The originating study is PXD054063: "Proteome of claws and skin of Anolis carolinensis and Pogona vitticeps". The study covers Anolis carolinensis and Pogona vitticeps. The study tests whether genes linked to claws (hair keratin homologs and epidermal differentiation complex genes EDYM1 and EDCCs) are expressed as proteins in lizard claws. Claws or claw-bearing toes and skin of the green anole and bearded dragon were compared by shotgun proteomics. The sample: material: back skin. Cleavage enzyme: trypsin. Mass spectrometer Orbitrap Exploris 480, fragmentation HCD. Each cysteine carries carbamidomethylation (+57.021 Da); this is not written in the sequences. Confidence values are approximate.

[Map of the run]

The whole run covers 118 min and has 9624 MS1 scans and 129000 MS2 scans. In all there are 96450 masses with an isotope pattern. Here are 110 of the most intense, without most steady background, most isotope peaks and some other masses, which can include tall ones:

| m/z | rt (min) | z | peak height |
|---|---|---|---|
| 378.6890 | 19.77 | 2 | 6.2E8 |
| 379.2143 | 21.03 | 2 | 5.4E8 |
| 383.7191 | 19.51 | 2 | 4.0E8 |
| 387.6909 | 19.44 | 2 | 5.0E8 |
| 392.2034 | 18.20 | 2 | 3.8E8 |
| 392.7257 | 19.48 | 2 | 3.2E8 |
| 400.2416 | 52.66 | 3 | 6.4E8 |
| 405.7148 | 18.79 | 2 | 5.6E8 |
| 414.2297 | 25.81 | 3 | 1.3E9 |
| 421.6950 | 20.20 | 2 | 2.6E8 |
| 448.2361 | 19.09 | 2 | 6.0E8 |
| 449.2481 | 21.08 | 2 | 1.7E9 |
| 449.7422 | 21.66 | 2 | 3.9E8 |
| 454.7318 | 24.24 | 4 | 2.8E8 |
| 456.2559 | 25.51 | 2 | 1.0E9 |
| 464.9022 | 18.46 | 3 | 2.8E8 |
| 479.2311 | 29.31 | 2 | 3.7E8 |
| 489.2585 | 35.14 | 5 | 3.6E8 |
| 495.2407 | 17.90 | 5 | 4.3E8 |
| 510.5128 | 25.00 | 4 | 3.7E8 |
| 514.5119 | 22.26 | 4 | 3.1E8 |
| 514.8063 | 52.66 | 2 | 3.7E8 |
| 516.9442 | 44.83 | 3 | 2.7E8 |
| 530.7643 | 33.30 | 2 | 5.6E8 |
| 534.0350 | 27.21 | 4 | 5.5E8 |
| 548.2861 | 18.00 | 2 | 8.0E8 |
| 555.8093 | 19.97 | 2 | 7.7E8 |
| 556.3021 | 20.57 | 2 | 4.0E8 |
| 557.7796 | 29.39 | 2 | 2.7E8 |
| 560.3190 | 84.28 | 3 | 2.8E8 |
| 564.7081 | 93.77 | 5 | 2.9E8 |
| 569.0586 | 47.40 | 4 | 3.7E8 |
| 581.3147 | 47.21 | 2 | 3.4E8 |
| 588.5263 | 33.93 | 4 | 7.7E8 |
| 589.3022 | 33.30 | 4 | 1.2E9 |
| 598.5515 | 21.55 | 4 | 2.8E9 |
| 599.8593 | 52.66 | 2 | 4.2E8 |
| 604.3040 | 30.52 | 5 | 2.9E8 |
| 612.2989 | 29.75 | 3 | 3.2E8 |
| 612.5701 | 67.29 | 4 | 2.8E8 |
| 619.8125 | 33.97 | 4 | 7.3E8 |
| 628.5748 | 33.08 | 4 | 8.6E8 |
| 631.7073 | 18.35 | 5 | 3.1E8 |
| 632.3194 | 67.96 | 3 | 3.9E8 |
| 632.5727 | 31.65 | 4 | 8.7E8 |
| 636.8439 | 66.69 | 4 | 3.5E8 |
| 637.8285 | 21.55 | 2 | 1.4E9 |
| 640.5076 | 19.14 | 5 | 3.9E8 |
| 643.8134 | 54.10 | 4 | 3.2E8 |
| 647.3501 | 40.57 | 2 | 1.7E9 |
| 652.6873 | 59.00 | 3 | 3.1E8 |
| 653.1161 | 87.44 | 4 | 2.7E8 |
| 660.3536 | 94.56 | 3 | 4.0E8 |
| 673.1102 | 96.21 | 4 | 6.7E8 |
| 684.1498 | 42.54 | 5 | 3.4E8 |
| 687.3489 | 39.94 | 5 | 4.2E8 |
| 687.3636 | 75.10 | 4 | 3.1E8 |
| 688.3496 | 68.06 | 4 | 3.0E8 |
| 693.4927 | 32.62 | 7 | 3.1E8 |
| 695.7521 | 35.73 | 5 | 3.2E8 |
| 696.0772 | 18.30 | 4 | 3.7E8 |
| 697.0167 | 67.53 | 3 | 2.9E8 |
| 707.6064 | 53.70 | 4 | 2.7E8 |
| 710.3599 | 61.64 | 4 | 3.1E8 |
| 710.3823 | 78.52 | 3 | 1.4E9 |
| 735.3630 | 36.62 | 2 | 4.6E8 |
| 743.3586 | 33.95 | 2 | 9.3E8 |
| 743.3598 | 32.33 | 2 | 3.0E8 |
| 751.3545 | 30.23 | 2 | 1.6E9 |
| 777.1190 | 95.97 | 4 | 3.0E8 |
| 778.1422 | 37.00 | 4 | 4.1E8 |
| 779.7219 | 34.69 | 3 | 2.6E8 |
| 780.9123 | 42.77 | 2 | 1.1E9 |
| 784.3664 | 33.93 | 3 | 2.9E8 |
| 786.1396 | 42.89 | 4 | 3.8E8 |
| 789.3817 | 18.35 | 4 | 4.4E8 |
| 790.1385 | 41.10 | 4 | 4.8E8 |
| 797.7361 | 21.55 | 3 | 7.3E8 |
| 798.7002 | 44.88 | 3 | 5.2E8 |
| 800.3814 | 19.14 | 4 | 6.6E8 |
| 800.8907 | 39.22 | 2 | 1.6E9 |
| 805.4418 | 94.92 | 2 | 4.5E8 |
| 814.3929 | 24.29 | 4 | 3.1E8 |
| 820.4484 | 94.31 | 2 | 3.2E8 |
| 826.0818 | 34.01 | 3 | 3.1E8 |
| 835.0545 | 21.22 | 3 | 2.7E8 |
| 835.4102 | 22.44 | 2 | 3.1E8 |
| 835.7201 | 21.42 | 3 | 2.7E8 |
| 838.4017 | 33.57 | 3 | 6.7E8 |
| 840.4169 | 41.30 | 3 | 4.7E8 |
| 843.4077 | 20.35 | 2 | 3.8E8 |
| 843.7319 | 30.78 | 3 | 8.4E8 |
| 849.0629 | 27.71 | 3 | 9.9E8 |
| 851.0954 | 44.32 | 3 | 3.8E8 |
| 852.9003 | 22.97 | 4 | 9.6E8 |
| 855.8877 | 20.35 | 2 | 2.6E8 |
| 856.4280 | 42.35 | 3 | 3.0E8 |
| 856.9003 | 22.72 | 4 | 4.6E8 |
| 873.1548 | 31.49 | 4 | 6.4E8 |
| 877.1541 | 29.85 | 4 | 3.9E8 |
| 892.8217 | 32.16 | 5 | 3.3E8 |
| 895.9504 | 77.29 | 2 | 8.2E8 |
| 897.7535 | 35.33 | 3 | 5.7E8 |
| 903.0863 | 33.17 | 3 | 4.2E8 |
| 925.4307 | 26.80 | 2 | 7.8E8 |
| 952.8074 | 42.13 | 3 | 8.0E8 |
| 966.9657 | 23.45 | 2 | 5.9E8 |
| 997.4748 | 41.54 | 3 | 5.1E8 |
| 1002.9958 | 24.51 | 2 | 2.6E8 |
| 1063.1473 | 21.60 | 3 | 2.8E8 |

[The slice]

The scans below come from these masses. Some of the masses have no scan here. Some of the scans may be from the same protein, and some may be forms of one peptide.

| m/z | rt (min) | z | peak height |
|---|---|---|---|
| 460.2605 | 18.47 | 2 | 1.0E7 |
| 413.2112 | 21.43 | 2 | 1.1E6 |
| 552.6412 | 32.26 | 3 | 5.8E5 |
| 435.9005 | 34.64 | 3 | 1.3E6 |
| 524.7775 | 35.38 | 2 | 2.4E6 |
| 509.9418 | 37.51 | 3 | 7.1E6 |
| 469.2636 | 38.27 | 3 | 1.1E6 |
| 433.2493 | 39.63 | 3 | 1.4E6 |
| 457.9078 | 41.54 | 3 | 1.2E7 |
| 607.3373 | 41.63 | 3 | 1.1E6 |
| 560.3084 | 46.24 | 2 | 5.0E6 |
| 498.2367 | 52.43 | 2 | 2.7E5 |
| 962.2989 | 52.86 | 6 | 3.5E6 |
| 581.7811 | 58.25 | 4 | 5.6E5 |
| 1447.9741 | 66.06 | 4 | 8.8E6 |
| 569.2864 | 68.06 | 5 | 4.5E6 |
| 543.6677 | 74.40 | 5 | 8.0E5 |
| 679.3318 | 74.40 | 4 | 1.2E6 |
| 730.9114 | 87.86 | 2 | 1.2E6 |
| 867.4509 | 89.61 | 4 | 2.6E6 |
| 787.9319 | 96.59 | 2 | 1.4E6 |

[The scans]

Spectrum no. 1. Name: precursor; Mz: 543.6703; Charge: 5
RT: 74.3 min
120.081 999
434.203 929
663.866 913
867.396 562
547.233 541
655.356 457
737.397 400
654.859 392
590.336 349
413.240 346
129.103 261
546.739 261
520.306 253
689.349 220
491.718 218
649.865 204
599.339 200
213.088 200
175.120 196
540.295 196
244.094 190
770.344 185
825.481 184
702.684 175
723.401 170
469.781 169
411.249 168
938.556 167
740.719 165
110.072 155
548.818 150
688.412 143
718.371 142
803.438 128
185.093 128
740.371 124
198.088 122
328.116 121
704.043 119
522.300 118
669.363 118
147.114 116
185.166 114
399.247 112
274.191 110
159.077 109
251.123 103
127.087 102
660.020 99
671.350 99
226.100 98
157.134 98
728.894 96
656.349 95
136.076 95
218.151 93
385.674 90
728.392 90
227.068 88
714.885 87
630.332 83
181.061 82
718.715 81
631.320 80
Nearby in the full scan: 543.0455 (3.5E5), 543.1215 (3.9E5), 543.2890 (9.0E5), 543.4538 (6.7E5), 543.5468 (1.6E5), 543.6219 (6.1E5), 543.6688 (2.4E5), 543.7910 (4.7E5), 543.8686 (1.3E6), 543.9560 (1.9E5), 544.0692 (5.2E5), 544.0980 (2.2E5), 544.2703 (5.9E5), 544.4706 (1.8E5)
Likeliest peptide: SFRILAHLTGTEFMQDPDDEHVR (prob. 99%)
Fragment annotation: 110.072 -> imm(H), 120.081 -> imm(F), 159.077 -> int(TG), 175.120 -> y1, 185.093 -> int(DP-CO), 213.088 -> int(DP), 244.094 -> int(QD), 274.191 -> y2, 328.116 -> int(DPD), 385.674 -> y6 2+, 411.249 -> y3, 413.240 -> b7 2+, 434.203 -> y7 2+, 469.781 -> b8 2+, 491.718 -> y8 2+, 520.306 -> b9 2+, 540.295 -> y4, 546.739 -> y9-H2O 2+, 547.233 -> y9-NH3 2+, 548.818 -> b10 2+, 590.336 -> b11-H2O 2+, 599.339 -> b11 2+, 654.859 -> b12-H2O 2+, 655.356 -> b12-NH3 2+, 663.866 -> b12 2+, 688.412 -> b6, 728.392 -> b13-H2O 2+, 728.894 -> b13-NH3 2+, 737.397 -> b13 2+, 770.344 -> y6, 825.481 -> b7, 867.396 -> y7, 938.556 -> b8

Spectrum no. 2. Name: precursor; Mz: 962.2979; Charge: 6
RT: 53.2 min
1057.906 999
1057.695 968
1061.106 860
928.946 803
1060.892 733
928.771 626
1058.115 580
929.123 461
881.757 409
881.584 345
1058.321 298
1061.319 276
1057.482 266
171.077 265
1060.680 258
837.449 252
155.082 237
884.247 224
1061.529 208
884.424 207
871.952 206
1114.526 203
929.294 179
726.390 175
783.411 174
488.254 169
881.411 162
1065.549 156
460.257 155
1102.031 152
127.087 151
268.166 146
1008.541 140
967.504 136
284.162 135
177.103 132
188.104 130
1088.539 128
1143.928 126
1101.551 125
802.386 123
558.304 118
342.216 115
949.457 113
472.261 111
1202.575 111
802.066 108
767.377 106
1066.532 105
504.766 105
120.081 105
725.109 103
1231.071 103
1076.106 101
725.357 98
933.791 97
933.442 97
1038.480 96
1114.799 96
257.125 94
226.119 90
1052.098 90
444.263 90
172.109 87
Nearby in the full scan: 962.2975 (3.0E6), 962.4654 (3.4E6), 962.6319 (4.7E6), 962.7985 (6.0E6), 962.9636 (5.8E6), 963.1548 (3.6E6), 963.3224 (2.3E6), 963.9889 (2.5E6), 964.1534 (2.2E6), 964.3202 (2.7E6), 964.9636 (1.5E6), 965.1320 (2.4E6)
Likeliest peptide: unknown

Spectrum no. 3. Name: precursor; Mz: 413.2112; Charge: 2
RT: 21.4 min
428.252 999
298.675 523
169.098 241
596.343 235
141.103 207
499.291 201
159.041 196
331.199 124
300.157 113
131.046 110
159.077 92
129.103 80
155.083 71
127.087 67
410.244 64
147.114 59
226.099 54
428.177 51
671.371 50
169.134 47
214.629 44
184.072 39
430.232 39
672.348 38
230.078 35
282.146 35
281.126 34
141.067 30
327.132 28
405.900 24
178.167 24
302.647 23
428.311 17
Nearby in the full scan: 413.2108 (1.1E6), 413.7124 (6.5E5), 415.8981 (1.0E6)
Likeliest peptide: [Carbamyl]-DAPAPPSK (prob. 90%)
Fragment annotation: 129.103 -> y1-H2O, 131.046 -> a1, 141.103 -> int(AP-CO), 147.114 -> y1, 159.041 -> b1, 169.098 -> int(AP), 214.629 -> y4 2+, 230.078 -> b2, 282.146 -> int(PPS), 298.675 -> y6 2+, 327.132 -> b3, 331.199 -> y3, 410.244 -> y4-H2O, 428.252 -> y4, 499.291 -> y5, 596.343 -> y6

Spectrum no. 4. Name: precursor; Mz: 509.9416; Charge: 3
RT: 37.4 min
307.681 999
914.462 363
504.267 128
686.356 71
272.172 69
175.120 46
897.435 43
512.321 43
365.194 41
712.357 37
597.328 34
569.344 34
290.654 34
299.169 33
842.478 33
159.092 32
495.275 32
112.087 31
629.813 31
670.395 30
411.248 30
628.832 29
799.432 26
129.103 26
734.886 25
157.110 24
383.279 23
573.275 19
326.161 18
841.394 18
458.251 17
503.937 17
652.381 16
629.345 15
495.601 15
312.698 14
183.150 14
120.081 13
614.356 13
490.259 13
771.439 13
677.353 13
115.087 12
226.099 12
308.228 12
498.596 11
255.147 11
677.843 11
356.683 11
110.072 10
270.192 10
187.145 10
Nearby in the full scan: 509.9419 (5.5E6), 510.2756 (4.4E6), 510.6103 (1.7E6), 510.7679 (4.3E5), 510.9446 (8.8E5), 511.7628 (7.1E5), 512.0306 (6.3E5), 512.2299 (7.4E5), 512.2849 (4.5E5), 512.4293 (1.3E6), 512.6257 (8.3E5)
Likeliest peptide: RLIEGTEDWRPR (prob. 99%)
Fragment annotation: 112.087 -> imm(R-NH3), 157.110 -> y1-H2O, 159.092 -> imm(W), 175.120 -> y1, 255.147 -> y2-NH3, 270.192 -> b2, 272.172 -> y2, 299.169 -> y4-NH3 2+, 307.681 -> y4 2+, 356.683 -> y5-NH3 2+, 365.194 -> y5 2+, 383.279 -> b3, 411.248 -> y3-NH3, 503.937 -> p-H2O 3+, 504.267 -> p-NH3 3+, 512.321 -> b4, 569.344 -> b5, 573.275 -> y9 2+, 597.328 -> y4-NH3, 614.356 -> y4, 628.832 -> b10 2+, 629.813 -> y10 2+, 652.381 -> b6-H2O, 670.395 -> b6, 677.353 -> b11 2+, 677.843 -> y11-NH3 2+, 686.356 -> y11 2+, 712.357 -> y5-NH3, 771.439 -> a7, 799.432 -> b7, 841.394 -> y6-NH3, 897.435 -> b8-NH3, 914.462 -> b8

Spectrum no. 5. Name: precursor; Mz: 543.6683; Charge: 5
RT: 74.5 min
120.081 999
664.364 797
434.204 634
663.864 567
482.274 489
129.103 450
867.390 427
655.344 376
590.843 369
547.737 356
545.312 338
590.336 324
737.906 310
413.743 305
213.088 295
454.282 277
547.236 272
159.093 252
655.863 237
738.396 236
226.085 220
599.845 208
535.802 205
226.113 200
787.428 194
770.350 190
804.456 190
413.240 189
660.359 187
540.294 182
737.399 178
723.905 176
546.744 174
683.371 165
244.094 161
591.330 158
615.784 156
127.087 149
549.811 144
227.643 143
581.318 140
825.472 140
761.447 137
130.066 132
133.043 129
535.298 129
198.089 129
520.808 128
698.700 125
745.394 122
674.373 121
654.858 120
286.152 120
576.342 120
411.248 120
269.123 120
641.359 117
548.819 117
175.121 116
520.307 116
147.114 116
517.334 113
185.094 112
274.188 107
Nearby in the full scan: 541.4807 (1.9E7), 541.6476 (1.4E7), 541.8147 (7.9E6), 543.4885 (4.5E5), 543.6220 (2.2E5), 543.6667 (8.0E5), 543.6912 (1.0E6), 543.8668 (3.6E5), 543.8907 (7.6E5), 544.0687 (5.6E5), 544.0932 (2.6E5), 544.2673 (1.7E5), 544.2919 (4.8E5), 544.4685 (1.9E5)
The same precursor as scan 1 and at about the same time. The peaks in common include scan 1's b13 2+, y1, y2, y3, y4, y6, y7 and y7 2+.
Likeliest peptide: SFRILAHLTGTEFMQDPDDEHVR (prob. 99%)
Fragment annotation: 120.081 -> imm(F), 175.121 -> y1, 274.188 -> y2, 411.248 -> y3, 413.240 -> b7 2+, 434.204 -> y7 2+, 520.307 -> b9 2+, 520.808 -> b9 2+ 13C, 540.294 -> y4, 546.744 -> y9-H2O 2+, 547.236 -> y9-NH3 2+, 547.737 -> y9-NH3 2+ 13C, 548.819 -> b10 2+, 590.336 -> b11-H2O 2+, 590.843 -> b11-H2O 2+ 13C, 654.858 -> b12-H2O 2+, 655.344 -> b12-NH3 2+, 663.864 -> b12 2+, 664.364 -> b12 2+ 13C, 737.399 -> b13 2+, 737.906 -> b13 2+ 13C, 770.350 -> y6, 825.472 -> b7, 867.390 -> y7

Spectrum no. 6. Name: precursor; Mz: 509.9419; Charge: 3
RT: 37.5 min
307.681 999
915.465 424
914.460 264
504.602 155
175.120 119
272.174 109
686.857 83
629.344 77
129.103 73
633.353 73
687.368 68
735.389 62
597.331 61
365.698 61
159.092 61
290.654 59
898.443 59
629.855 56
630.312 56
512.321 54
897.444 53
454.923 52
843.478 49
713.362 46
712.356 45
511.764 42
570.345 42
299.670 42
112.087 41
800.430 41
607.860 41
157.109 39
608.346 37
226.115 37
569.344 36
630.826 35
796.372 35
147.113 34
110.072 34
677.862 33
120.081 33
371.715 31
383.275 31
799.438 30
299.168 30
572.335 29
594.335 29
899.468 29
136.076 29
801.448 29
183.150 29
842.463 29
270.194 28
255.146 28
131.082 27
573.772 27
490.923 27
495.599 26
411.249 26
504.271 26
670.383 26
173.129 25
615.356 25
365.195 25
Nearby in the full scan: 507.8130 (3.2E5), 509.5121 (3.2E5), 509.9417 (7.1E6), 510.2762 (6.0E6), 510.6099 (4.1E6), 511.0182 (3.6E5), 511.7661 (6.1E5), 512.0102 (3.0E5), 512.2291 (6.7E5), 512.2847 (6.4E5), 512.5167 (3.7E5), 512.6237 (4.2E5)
The same precursor as scan 4 and at about the same time. Shared peaks include that scan's b5, b6, b7, b8, y1, y2, y4 2+ and y5 2+.
Likeliest peptide: RLIEGTEDWRPR (prob. 99%)
Fragment annotation: 112.087 -> imm(R-NH3), 157.109 -> y1-H2O, 159.092 -> imm(W), 175.120 -> y1, 255.146 -> y2-NH3, 270.194 -> b2, 272.174 -> y2, 299.168 -> y4-NH3 2+, 307.681 -> y4 2+, 365.195 -> y5 2+, 383.275 -> b3, 411.249 -> y3-NH3, 504.271 -> p-NH3 3+, 512.321 -> b4, 569.344 -> b5, 597.331 -> y4-NH3, 670.383 -> b6, 712.356 -> y5-NH3, 799.438 -> b7, 897.444 -> b8-NH3, 898.443 -> b8-NH3 13C, 914.460 -> b8

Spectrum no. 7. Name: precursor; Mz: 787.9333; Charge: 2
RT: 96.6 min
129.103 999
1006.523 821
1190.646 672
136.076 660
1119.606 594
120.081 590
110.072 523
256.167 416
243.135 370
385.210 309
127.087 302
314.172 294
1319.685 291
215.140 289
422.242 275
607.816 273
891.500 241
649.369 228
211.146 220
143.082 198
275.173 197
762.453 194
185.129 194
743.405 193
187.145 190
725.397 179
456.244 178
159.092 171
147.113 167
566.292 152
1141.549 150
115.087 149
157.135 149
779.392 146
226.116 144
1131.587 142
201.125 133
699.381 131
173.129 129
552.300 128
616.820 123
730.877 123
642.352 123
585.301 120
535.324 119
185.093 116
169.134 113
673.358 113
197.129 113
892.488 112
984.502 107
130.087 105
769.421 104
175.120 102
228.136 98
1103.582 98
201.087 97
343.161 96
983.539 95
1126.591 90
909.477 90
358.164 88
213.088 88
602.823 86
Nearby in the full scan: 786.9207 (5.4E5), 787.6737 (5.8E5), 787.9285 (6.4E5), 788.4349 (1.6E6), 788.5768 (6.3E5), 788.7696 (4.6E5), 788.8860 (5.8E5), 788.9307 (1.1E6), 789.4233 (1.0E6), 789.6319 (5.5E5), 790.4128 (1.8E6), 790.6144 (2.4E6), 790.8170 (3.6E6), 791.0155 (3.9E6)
Likeliest peptide: AALEALDELNLFGAK (prob. 99%)
Fragment annotation: 115.087 -> a2, 120.081 -> imm(F), 129.103 -> y1-H2O, 130.087 -> y1-NH3, 143.082 -> b2, 147.113 -> y1, 157.135 -> int(AL-CO), 185.129 -> int(AL), 201.087 -> int(EA), 201.125 -> y2-NH3, 215.140 -> int(LE-CO), 228.136 -> int(LN), 243.135 -> int(LE), 256.167 -> b3, 275.173 -> y3, 314.172 -> int(ALE), 358.164 -> int(LDE), 385.210 -> b4, 422.242 -> y4, 456.244 -> b5, 535.324 -> y5, 649.369 -> y6, 743.405 -> y14-H2O 2+, 762.453 -> y7, 891.500 -> y8, 1006.523 -> y9, 1119.606 -> y10, 1190.646 -> y11, 1319.685 -> y12

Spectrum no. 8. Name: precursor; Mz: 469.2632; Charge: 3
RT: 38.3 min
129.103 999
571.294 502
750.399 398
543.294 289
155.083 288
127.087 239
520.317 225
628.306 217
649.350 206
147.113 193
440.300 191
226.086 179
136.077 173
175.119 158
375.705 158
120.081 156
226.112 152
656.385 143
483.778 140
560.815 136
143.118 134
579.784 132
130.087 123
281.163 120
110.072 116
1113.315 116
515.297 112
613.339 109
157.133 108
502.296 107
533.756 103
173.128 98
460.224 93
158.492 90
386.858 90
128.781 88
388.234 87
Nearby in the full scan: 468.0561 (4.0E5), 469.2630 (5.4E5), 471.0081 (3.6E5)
Likeliest peptide: KWDLITESKTGK (prob. 90%)
Fragment annotation: 129.103 -> y1-H2O, 130.087 -> y1-NH3, 147.113 -> y1, 375.705 -> y7 2+, 502.296 -> y5-H2O, 515.297 -> a4, 520.317 -> y5, 543.294 -> b4, 649.350 -> y6, 656.385 -> b5, 750.399 -> y7

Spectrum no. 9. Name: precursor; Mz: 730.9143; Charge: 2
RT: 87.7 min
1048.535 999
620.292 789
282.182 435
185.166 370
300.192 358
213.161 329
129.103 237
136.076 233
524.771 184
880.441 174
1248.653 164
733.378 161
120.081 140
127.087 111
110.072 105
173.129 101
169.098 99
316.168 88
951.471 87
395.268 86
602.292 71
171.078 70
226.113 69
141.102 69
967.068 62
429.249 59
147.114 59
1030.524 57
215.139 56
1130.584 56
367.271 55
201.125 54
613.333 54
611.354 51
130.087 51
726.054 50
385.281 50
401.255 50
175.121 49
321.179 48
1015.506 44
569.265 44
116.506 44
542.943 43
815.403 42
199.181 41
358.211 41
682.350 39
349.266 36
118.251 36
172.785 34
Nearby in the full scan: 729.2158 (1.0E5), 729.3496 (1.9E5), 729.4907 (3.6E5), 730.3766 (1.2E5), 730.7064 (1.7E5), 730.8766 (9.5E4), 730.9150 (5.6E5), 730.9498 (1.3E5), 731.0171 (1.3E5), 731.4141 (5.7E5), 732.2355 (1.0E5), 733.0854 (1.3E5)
Likeliest peptide: LVSLPAFLPSDSSK (prob. 90%)
Fragment annotation: 120.081 -> imm(F), 129.103 -> y1-H2O, 130.087 -> y1-NH3, 141.102 -> int(PA-CO), 147.114 -> y1, 169.098 -> int(PA), 173.129 -> int(SL-CO), 185.166 -> a2, 201.125 -> int(SL), 213.161 -> b2, 282.182 -> b3-H2O, 300.192 -> b3, 316.168 -> int(PAF), 321.179 -> y3, 395.268 -> b4-H2O, 429.249 -> int(LPAF), 524.771 -> y10 2+, 613.333 -> int(PAFLPS), 620.292 -> y6, 733.378 -> y7, 880.441 -> y8, 951.471 -> y9, 1030.524 -> y10-H2O, 1048.535 -> y10, 1248.653 -> y12

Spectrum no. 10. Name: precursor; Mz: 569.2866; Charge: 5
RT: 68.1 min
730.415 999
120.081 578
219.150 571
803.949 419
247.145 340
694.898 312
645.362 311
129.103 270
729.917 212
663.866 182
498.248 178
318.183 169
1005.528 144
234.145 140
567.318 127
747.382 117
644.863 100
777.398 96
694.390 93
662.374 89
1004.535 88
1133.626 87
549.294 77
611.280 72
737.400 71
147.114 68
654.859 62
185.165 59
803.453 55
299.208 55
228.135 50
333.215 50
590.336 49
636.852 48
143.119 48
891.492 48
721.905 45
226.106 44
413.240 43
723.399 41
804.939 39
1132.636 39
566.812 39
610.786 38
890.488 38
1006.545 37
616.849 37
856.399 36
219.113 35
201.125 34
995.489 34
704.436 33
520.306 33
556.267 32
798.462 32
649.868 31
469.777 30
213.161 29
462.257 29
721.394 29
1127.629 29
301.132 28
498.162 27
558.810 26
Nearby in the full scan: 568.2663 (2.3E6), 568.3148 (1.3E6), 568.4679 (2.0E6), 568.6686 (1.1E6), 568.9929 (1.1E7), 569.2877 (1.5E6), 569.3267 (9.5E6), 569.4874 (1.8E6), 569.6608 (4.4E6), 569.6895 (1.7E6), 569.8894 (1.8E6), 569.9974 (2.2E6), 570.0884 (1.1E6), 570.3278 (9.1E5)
Against scan 1, the neutral mass is about 128.08 Da heavier. Recurring here: scan 1's b7 2+, b8 2+, b9 2+, b12 2+ and b13 2+. Moved by the same mass, divided by the ion's charge: that scan's y7 to 995.489 (y8 here), y7 2+ to 498.248 (y8 2+ here).
Likeliest peptide: SFRILAHLTGTEFMQDPDDEHVRK (prob. 90%)
Fragment annotation: 120.081 -> imm(F), 129.103 -> y1-H2O, 147.114 -> y1, 413.240 -> b7 2+, 469.777 -> b8 2+, 498.248 -> y8 2+, 520.306 -> b9 2+, 590.336 -> b11-H2O 2+, 610.786 -> y10-H2O 2+, 611.280 -> y10-NH3 2+, 654.859 -> b12-H2O 2+, 663.866 -> b12 2+, 737.400 -> b13 2+, 995.489 -> y8

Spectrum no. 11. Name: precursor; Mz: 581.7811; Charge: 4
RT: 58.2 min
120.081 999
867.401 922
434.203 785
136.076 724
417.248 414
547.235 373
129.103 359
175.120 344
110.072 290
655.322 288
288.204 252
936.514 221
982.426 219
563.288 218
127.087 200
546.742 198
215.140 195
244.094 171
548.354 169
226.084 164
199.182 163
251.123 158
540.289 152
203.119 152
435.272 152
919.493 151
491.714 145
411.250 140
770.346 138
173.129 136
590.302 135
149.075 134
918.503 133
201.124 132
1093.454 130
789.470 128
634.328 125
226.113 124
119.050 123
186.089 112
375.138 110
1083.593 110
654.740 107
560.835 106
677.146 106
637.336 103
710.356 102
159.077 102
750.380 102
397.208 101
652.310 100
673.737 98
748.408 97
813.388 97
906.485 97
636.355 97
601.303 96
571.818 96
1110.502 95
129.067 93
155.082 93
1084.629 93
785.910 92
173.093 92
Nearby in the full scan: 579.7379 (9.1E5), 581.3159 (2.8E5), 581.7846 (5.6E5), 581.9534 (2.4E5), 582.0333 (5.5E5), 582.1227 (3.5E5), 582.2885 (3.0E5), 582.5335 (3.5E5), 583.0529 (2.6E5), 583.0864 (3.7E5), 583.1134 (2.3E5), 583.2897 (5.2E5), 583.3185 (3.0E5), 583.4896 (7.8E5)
Against scan 5, this peptide measures about 390.21 Da lighter. Recurring here: that scan's y1, y3, y4, y6, y7 and y7 2+. Shifted by that mass: scan 5's b7 to 435.272 (b4 here).
Likeliest peptide: ILAHLTGTEFMQDPDDEHVR (prob. 99%)
Fragment annotation: 110.072 -> imm(H), 120.081 -> imm(F), 159.077 -> int(TG), 175.120 -> y1, 199.182 -> a2, 215.140 -> int(LT), 244.094 -> int(QD), 375.138 -> int(MQD), 411.250 -> y3, 434.203 -> y7 2+, 435.272 -> b4, 491.714 -> y8 2+, 540.289 -> y4, 546.742 -> y9-H2O 2+, 547.235 -> y9-NH3 2+, 548.354 -> b5, 655.322 -> y5, 770.346 -> y6, 789.470 -> b8-H2O, 867.401 -> y7, 918.503 -> b9-H2O, 936.514 -> b9, 982.426 -> y8, 1083.593 -> b10, 1093.454 -> y9-NH3, 1110.502 -> y9

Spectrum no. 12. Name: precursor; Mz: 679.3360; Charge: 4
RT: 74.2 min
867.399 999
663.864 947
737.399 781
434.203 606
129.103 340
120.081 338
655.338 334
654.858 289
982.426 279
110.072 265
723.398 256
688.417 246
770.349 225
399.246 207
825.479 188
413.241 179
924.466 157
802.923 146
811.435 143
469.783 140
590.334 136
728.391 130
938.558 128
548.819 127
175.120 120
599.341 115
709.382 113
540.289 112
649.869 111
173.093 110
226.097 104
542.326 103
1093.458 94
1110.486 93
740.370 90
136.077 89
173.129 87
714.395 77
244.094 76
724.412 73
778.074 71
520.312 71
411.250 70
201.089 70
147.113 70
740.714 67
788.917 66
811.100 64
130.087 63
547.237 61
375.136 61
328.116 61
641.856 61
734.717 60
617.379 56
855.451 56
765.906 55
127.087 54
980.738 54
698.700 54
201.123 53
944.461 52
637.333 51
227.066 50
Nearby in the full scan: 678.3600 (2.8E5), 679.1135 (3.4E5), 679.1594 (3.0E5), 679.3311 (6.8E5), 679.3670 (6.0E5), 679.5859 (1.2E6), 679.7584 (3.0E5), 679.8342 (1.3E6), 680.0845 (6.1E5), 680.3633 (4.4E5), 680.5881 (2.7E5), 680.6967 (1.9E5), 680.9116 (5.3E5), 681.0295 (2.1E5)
The same neutral mass as scan 1, at another charge and at about the same time. Shared peaks include scan 1's b12 2+, b13 2+, y1, y3, y4, y6, y7 and y7 2+.
Likeliest peptide: SFRILAHLTGTEFMQDPDDEHVR (prob. 99%)
Fragment annotation: 110.072 -> imm(H), 120.081 -> imm(F), 175.120 -> y1, 244.094 -> int(QD), 328.116 -> int(DPD), 375.136 -> int(MQD), 411.250 -> y3, 413.241 -> b7 2+, 434.203 -> y7 2+, 469.783 -> b8 2+, 520.312 -> b9 2+, 540.289 -> y4, 547.237 -> y9-NH3 2+, 548.819 -> b10 2+, 590.334 -> b11-H2O 2+, 599.341 -> b11 2+, 617.379 -> b5, 654.858 -> b12-H2O 2+, 663.864 -> b12 2+, 688.417 -> b6, 728.391 -> b13-H2O 2+, 737.399 -> b13 2+, 770.349 -> y6, 802.923 -> b14 2+, 825.479 -> b7, 867.399 -> y7, 924.466 -> b16 2+, 938.558 -> b8, 982.426 -> y8, 1093.458 -> y9-NH3, 1110.486 -> y9

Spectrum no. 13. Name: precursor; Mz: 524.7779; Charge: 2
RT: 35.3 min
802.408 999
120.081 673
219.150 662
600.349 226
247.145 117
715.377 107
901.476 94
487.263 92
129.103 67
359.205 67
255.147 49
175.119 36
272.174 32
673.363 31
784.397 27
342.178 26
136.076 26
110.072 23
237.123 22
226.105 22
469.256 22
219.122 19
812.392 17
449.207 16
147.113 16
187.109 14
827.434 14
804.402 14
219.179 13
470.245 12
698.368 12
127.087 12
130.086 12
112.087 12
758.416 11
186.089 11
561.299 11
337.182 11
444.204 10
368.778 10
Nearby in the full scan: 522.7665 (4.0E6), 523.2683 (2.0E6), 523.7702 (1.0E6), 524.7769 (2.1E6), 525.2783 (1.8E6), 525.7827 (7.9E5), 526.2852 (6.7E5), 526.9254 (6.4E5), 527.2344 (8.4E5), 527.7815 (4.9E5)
Likeliest peptide: FVSDLQSPR (prob. 99%)
Fragment annotation: 112.087 -> imm(R-NH3), 120.081 -> imm(F), 175.119 -> y1, 187.109 -> int(VS), 219.150 -> a2, 247.145 -> b2, 255.147 -> y2-NH3, 272.174 -> y2, 342.178 -> y3-NH3, 359.205 -> y3, 449.207 -> b4, 469.256 -> y4-H2O, 487.263 -> y4, 600.349 -> y5, 715.377 -> y6, 784.397 -> y7-H2O, 802.408 -> y7, 901.476 -> y8

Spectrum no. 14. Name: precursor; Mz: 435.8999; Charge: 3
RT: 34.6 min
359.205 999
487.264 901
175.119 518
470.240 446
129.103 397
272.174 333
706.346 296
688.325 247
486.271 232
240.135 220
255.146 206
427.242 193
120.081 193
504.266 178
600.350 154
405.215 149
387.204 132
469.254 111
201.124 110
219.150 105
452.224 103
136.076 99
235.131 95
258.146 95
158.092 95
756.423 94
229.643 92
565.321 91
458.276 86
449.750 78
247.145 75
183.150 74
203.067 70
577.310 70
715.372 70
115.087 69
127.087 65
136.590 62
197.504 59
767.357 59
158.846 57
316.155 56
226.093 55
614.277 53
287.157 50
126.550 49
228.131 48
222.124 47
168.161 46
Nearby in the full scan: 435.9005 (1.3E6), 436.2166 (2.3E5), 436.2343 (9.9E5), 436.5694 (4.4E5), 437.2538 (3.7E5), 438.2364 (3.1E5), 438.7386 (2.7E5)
Against scan 13, this peptide measures about 257.14 Da heavier. Recurring here: scan 13's y1, y2, y3, y4, y5 and y6. Shifted by that mass: that scan's b4 to 706.346 (b6 here).
Likeliest peptide: EKFVSDLQSPR (prob. 99%)
Fragment annotation: 120.081 -> imm(F), 136.590 -> y2 2+, 158.092 -> y1-NH3, 175.119 -> y1, 203.067 -> int(SD), 219.150 -> int(FV-CO), 235.131 -> y4-H2O 2+, 240.135 -> b2-H2O, 247.145 -> int(FV), 255.146 -> y2-NH3, 258.146 -> b2, 272.174 -> y2, 287.157 -> b5-H2O 2+, 316.155 -> int(SDL), 359.205 -> y3, 387.204 -> b3-H2O, 405.215 -> b3, 469.254 -> y4-H2O, 470.240 -> y4-NH3, 486.271 -> b4-H2O, 487.264 -> y4, 600.350 -> y5, 706.346 -> b6, 715.372 -> y6

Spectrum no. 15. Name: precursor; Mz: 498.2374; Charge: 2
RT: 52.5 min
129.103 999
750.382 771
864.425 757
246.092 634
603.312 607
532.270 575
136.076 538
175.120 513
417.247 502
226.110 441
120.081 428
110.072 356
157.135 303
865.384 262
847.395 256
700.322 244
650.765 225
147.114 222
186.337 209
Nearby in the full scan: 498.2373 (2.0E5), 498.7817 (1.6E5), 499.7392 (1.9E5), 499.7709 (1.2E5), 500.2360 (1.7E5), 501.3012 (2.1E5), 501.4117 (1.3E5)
Likeliest peptide: MNFADIER (prob. 99%)
Fragment annotation: 120.081 -> imm(F), 175.120 -> y1, 246.092 -> b2, 417.247 -> y3, 532.270 -> y4, 603.312 -> y5, 750.382 -> y6, 847.395 -> y7-NH3, 864.425 -> y7

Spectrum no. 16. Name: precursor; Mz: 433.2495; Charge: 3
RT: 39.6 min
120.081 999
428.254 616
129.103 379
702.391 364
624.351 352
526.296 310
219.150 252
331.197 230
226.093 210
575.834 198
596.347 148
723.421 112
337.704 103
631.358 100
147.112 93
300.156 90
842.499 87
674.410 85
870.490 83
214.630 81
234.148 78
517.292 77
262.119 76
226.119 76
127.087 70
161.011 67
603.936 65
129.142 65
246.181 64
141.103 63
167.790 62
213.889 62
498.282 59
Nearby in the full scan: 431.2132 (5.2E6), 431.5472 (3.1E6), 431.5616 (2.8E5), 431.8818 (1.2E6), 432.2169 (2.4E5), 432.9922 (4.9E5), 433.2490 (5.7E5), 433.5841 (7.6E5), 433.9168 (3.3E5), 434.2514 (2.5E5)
Compared with scan 3, this peptide measures about 472.32 Da heavier. The peaks in common include scan 3's y1, y3, y4, y4 2+ and y6. Moved by the same mass: scan 3's b1 to 631.358 (b5 here), b2 to 702.391 (b6 here).
Likeliest peptide: FVLRDAPAPPSK (prob. 99%)
Fragment annotation: 120.081 -> imm(F), 129.103 -> y1-H2O, 147.112 -> y1, 214.630 -> y4 2+, 219.150 -> a2, 234.148 -> y2, 331.197 -> y3, 428.254 -> y4, 517.292 -> y10-H2O 2+, 526.296 -> y10 2+, 575.834 -> y11 2+, 596.347 -> y6, 631.358 -> b5, 702.391 -> b6, 870.490 -> b8

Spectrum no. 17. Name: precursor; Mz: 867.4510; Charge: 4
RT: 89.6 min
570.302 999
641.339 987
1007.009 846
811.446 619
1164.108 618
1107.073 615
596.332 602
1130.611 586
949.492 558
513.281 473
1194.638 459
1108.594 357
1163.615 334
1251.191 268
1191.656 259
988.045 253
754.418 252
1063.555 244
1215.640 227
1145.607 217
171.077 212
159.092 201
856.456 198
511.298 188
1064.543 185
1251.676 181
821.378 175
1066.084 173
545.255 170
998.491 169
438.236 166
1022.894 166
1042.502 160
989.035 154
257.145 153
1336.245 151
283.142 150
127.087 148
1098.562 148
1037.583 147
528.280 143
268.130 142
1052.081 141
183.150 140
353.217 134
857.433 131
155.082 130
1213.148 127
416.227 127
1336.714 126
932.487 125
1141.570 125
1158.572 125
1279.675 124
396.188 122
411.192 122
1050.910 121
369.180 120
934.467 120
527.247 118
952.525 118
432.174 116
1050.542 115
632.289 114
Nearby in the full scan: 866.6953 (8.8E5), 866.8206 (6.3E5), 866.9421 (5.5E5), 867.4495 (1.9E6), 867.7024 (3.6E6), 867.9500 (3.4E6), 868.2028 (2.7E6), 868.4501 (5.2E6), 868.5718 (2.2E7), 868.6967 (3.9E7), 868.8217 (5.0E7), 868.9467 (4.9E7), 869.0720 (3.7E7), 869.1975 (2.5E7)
Likeliest peptide: ATQAGVGVGDWVLSIDGENTSSLTHIEAQNKIR (prob. 90%)
Fragment annotation: 155.082 -> b2-H2O, 159.092 -> imm(W), 283.142 -> b3-H2O, 432.174 -> int(ENTS), 528.280 -> b6, 596.332 -> y10-H2O 2+, 856.456 -> y15 2+, 949.492 -> y17 2+, 998.491 -> y18-NH3 2+, 1007.009 -> y18 2+, 1042.502 -> b11, 1063.555 -> y19 2+, 1098.562 -> y20-NH3 2+, 1107.073 -> y20 2+, 1141.570 -> b12, 1163.615 -> y21 2+, 1164.108 -> y21 2+ 13C, 1191.656 -> y10-H2O, 1213.148 -> y22 2+

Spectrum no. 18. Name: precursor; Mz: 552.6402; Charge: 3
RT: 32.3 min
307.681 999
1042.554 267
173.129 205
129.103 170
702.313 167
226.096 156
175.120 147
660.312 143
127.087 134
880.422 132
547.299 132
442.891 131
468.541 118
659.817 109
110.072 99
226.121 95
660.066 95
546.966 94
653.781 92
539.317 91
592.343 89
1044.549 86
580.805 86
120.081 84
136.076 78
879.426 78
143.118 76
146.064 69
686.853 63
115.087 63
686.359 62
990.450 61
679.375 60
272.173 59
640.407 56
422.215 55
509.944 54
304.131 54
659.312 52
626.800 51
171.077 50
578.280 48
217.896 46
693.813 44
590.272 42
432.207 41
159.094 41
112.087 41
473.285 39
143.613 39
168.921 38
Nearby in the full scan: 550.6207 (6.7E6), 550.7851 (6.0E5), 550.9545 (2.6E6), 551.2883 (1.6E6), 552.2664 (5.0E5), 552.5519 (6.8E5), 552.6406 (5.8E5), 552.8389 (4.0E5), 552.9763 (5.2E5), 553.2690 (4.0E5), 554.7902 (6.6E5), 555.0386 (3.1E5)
Relative to scan 6, the neutral mass is about 128.09 Da heavier. Shared peaks include scan 6's y1, y2 and y4 2+. Moved by the same mass: scan 6's b8 to 1042.554 (b9 here).
Likeliest peptide: KRLIEGTEDWRPR (prob. 90%)
Fragment annotation: 112.087 -> imm(R-NH3), 159.094 -> imm(W), 175.120 -> y1, 272.173 -> y2, 307.681 -> y4 2+, 509.944 -> y12 3+, 546.966 -> p-NH3 3+, 547.299 -> p-NH3 3+ 13C, 686.359 -> y11 2+, 1042.554 -> b9

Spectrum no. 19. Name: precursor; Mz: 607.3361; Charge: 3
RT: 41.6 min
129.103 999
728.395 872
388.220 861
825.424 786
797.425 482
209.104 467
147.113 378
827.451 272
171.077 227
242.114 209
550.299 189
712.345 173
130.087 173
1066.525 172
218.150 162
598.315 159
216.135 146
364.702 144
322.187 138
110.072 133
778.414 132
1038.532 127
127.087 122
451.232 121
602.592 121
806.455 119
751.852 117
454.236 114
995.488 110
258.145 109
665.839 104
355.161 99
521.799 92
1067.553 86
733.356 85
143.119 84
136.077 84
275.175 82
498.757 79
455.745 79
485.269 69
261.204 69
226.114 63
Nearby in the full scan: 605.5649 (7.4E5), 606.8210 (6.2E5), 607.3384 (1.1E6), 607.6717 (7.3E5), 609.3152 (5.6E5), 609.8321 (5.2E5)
Likeliest peptide: AHLEVLDSKVPEQVQK (prob. 99%)
Fragment annotation: 110.072 -> imm(H), 129.103 -> y1-H2O, 130.087 -> y1-NH3, 147.113 -> y1, 209.104 -> b2, 258.145 -> y2-NH3, 275.175 -> y2, 322.187 -> b3, 355.161 -> int(PEQ), 364.702 -> y6 2+, 451.232 -> b4, 485.269 -> y4-NH3, 521.799 -> y9 2+, 550.299 -> b5, 728.395 -> y6, 778.414 -> b7, 806.455 -> y14 2+

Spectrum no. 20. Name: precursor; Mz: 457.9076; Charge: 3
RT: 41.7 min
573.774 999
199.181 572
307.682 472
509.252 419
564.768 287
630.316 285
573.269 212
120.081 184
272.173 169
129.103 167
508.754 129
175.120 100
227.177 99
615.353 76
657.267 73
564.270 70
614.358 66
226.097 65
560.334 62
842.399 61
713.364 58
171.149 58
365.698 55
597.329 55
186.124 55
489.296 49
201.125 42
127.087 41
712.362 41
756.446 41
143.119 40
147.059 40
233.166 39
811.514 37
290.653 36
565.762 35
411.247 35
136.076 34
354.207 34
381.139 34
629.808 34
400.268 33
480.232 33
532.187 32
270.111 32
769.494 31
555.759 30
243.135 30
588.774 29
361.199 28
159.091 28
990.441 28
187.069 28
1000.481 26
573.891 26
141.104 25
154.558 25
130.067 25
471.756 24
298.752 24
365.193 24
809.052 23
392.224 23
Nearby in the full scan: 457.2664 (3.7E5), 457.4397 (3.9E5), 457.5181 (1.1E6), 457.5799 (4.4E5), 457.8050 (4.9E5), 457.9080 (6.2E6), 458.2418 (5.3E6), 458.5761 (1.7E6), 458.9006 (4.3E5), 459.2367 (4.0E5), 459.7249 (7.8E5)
Against scan 4, this peptide measures about 156.10 Da lighter. The peaks in common include that scan's y1, y2, y4, y4 2+, y5 2+, y9 2+ and y10 2+. Shifted by that mass: that scan's b3 to 227.177 (b2 here).
Likeliest peptide: LIEGTEDWRPR (prob. 99%)
Fragment annotation: 159.091 -> imm(W), 175.120 -> y1, 199.181 -> a2, 227.177 -> b2, 243.135 -> int(IE), 272.173 -> y2, 307.682 -> y4 2+, 365.193 -> y5 2+, 411.247 -> y3-NH3, 480.232 -> y7 2+, 508.754 -> y8 2+, 564.270 -> y9-H2O 2+, 564.768 -> y9-NH3 2+, 573.269 -> y9 2+, 597.329 -> y4-NH3, 614.358 -> y4, 629.808 -> y10 2+, 712.362 -> y5-NH3

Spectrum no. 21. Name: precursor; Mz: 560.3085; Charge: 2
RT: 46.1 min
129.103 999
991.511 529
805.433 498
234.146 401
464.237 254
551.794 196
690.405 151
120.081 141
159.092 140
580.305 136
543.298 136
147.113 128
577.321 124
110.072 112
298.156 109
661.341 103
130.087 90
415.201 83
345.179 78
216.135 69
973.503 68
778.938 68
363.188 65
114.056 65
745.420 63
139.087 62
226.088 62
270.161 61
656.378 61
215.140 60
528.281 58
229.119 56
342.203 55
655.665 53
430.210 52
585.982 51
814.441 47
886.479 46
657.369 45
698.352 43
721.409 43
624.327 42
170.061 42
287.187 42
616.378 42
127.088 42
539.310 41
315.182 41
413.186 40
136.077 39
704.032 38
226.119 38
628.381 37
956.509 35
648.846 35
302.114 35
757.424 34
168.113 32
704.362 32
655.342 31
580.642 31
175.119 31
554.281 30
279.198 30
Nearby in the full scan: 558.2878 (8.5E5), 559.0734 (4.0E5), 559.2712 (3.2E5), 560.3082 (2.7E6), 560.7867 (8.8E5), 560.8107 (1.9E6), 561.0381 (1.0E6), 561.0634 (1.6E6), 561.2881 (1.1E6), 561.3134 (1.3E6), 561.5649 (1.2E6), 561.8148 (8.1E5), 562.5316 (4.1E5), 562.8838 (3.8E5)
Compared with scan 8, the neutral mass is about 286.17 Da lighter. Recurring here: scan 8's b4, b5 and y1. Moved by the same mass: that scan's y5 to 234.146 (y2 here), y6 to 363.188 (y3 here), y7 to 464.237 (y4 here).
Likeliest peptide: KWDLITESK (prob. 99%)
Fragment annotation: 129.103 -> y1-H2O, 130.087 -> y1-NH3, 147.113 -> y1, 159.092 -> imm(W), 215.140 -> int(IT), 216.135 -> y2-H2O, 229.119 -> int(DL), 234.146 -> y2, 287.187 -> a2, 298.156 -> b2-NH3, 302.114 -> int(WD), 315.182 -> b2, 342.203 -> int(DLI), 345.179 -> y3-H2O, 363.188 -> y3, 413.186 -> b3-NH3, 415.201 -> int(WDL), 430.210 -> b3, 464.237 -> y4, 528.281 -> int(WDLI), 543.298 -> b4, 551.794 -> p-NH3 2+, 577.321 -> y5, 628.381 -> a5, 656.378 -> b5, 690.405 -> y6, 757.424 -> b6, 805.433 -> y7, 973.503 -> b8, 991.511 -> y8

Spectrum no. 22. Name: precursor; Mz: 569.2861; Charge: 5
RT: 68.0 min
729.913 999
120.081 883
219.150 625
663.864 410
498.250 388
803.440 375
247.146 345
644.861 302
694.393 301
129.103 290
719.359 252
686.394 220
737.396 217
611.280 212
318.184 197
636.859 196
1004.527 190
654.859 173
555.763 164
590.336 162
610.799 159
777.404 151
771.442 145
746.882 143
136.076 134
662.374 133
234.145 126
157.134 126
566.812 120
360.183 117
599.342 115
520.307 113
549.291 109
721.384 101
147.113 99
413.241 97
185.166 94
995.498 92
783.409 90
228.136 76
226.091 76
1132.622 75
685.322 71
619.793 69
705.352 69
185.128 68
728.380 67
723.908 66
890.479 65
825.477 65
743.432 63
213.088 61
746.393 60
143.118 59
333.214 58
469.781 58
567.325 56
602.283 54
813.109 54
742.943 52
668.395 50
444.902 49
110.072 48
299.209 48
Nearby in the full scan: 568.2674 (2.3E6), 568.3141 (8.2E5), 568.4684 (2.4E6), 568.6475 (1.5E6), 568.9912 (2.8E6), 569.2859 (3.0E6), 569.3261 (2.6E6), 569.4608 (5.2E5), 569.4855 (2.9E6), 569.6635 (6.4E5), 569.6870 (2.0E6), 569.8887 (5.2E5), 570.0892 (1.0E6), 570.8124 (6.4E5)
The same precursor as scan 10 and at about the same time. The peaks in common include scan 10's b7 2+, b8 2+, b9 2+, b12 2+, b13 2+, y1, y8 and y8 2+.
Likeliest peptide: SFRILAHLTGTEFMQDPDDEHVRK (prob. 99%)
Fragment annotation: 110.072 -> imm(H), 120.081 -> imm(F), 129.103 -> y1-H2O, 147.113 -> y1, 413.241 -> b7 2+, 469.781 -> b8 2+, 498.250 -> y8 2+, 520.307 -> b9 2+, 555.763 -> y9 2+, 590.336 -> b11-H2O 2+, 599.342 -> b11 2+, 611.280 -> y10-NH3 2+, 619.793 -> y10 2+, 654.859 -> b12-H2O 2+, 663.864 -> b12 2+, 737.396 -> b13 2+, 783.409 -> y6, 825.477 -> b7, 995.498 -> y8

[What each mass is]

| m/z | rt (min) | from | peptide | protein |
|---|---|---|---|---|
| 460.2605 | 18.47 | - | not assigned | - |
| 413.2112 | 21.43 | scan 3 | [Carbamyl]-DAPAPPSK | Apolipoprotein A-I (A0A6J0V9J0) |
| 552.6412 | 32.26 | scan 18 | KRLIEGTEDWRPR | PDLIM7 |
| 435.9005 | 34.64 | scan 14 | EKFVSDLQSPR | PDLIM7 |
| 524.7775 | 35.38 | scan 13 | FVSDLQSPR | PDLIM7 |
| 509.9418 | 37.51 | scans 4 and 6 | RLIEGTEDWRPR | PDLIM7 |
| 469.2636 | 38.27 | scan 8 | KWDLITESKTGK | Apolipoprotein A-I (A0A6J0V9J0) |
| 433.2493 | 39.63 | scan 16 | FVLRDAPAPPSK | Apolipoprotein A-I (A0A6J0V9J0) |
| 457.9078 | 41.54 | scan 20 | LIEGTEDWRPR | PDLIM7 |
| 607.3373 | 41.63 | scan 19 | AHLEVLDSKVPEQVQK | Apolipoprotein A-I (A0A6J0V9J0) |
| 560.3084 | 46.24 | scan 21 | KWDLITESK | Apolipoprotein A-I (A0A6J0V9J0) |
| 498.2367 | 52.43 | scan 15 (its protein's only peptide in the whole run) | MNFADIER | DLST (rests on one peptide) |
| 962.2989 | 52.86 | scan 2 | not assigned | - |
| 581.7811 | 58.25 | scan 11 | ILAHLTGTEFMQDPDDEHVR | PDLIM7 |
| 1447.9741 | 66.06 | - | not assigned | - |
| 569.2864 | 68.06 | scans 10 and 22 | SFRILAHLTGTEFMQDPDDEHVRK | PDLIM7 |
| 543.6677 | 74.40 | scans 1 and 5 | SFRILAHLTGTEFMQDPDDEHVR | PDLIM7 |
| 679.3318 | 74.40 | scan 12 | SFRILAHLTGTEFMQDPDDEHVR | PDLIM7 |
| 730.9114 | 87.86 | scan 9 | LVSLPAFLPSDSSK | PDLIM7 |
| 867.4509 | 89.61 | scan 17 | ATQAGVGVGDWVLSIDGENTSSLTHIEAQNKIR | PDLIM7 |
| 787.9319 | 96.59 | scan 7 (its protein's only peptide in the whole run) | AALEALDELNLFGAK | PHKA1 (rests on one peptide) |

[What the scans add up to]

- Scans 1, 4, 5, 6, 9, 10, 11, 12, 13, 14, 17, 18, 20 and 22: 10 peptides of PDZ and LIM domain protein 7 isoform X8 (PDLIM7, A0ABM5FKW6). These scans cover residues 42-74, 194-220, 228-251 and 254-264 of its 284 residues.
- Scans 3, 8, 16, 19 and 21: 5 peptides of Apolipoprotein A-I (LOC110089440, A0A6J0V9J0). These scans cover residues 19-30, 52-63 and 175-190 of its 203 residues.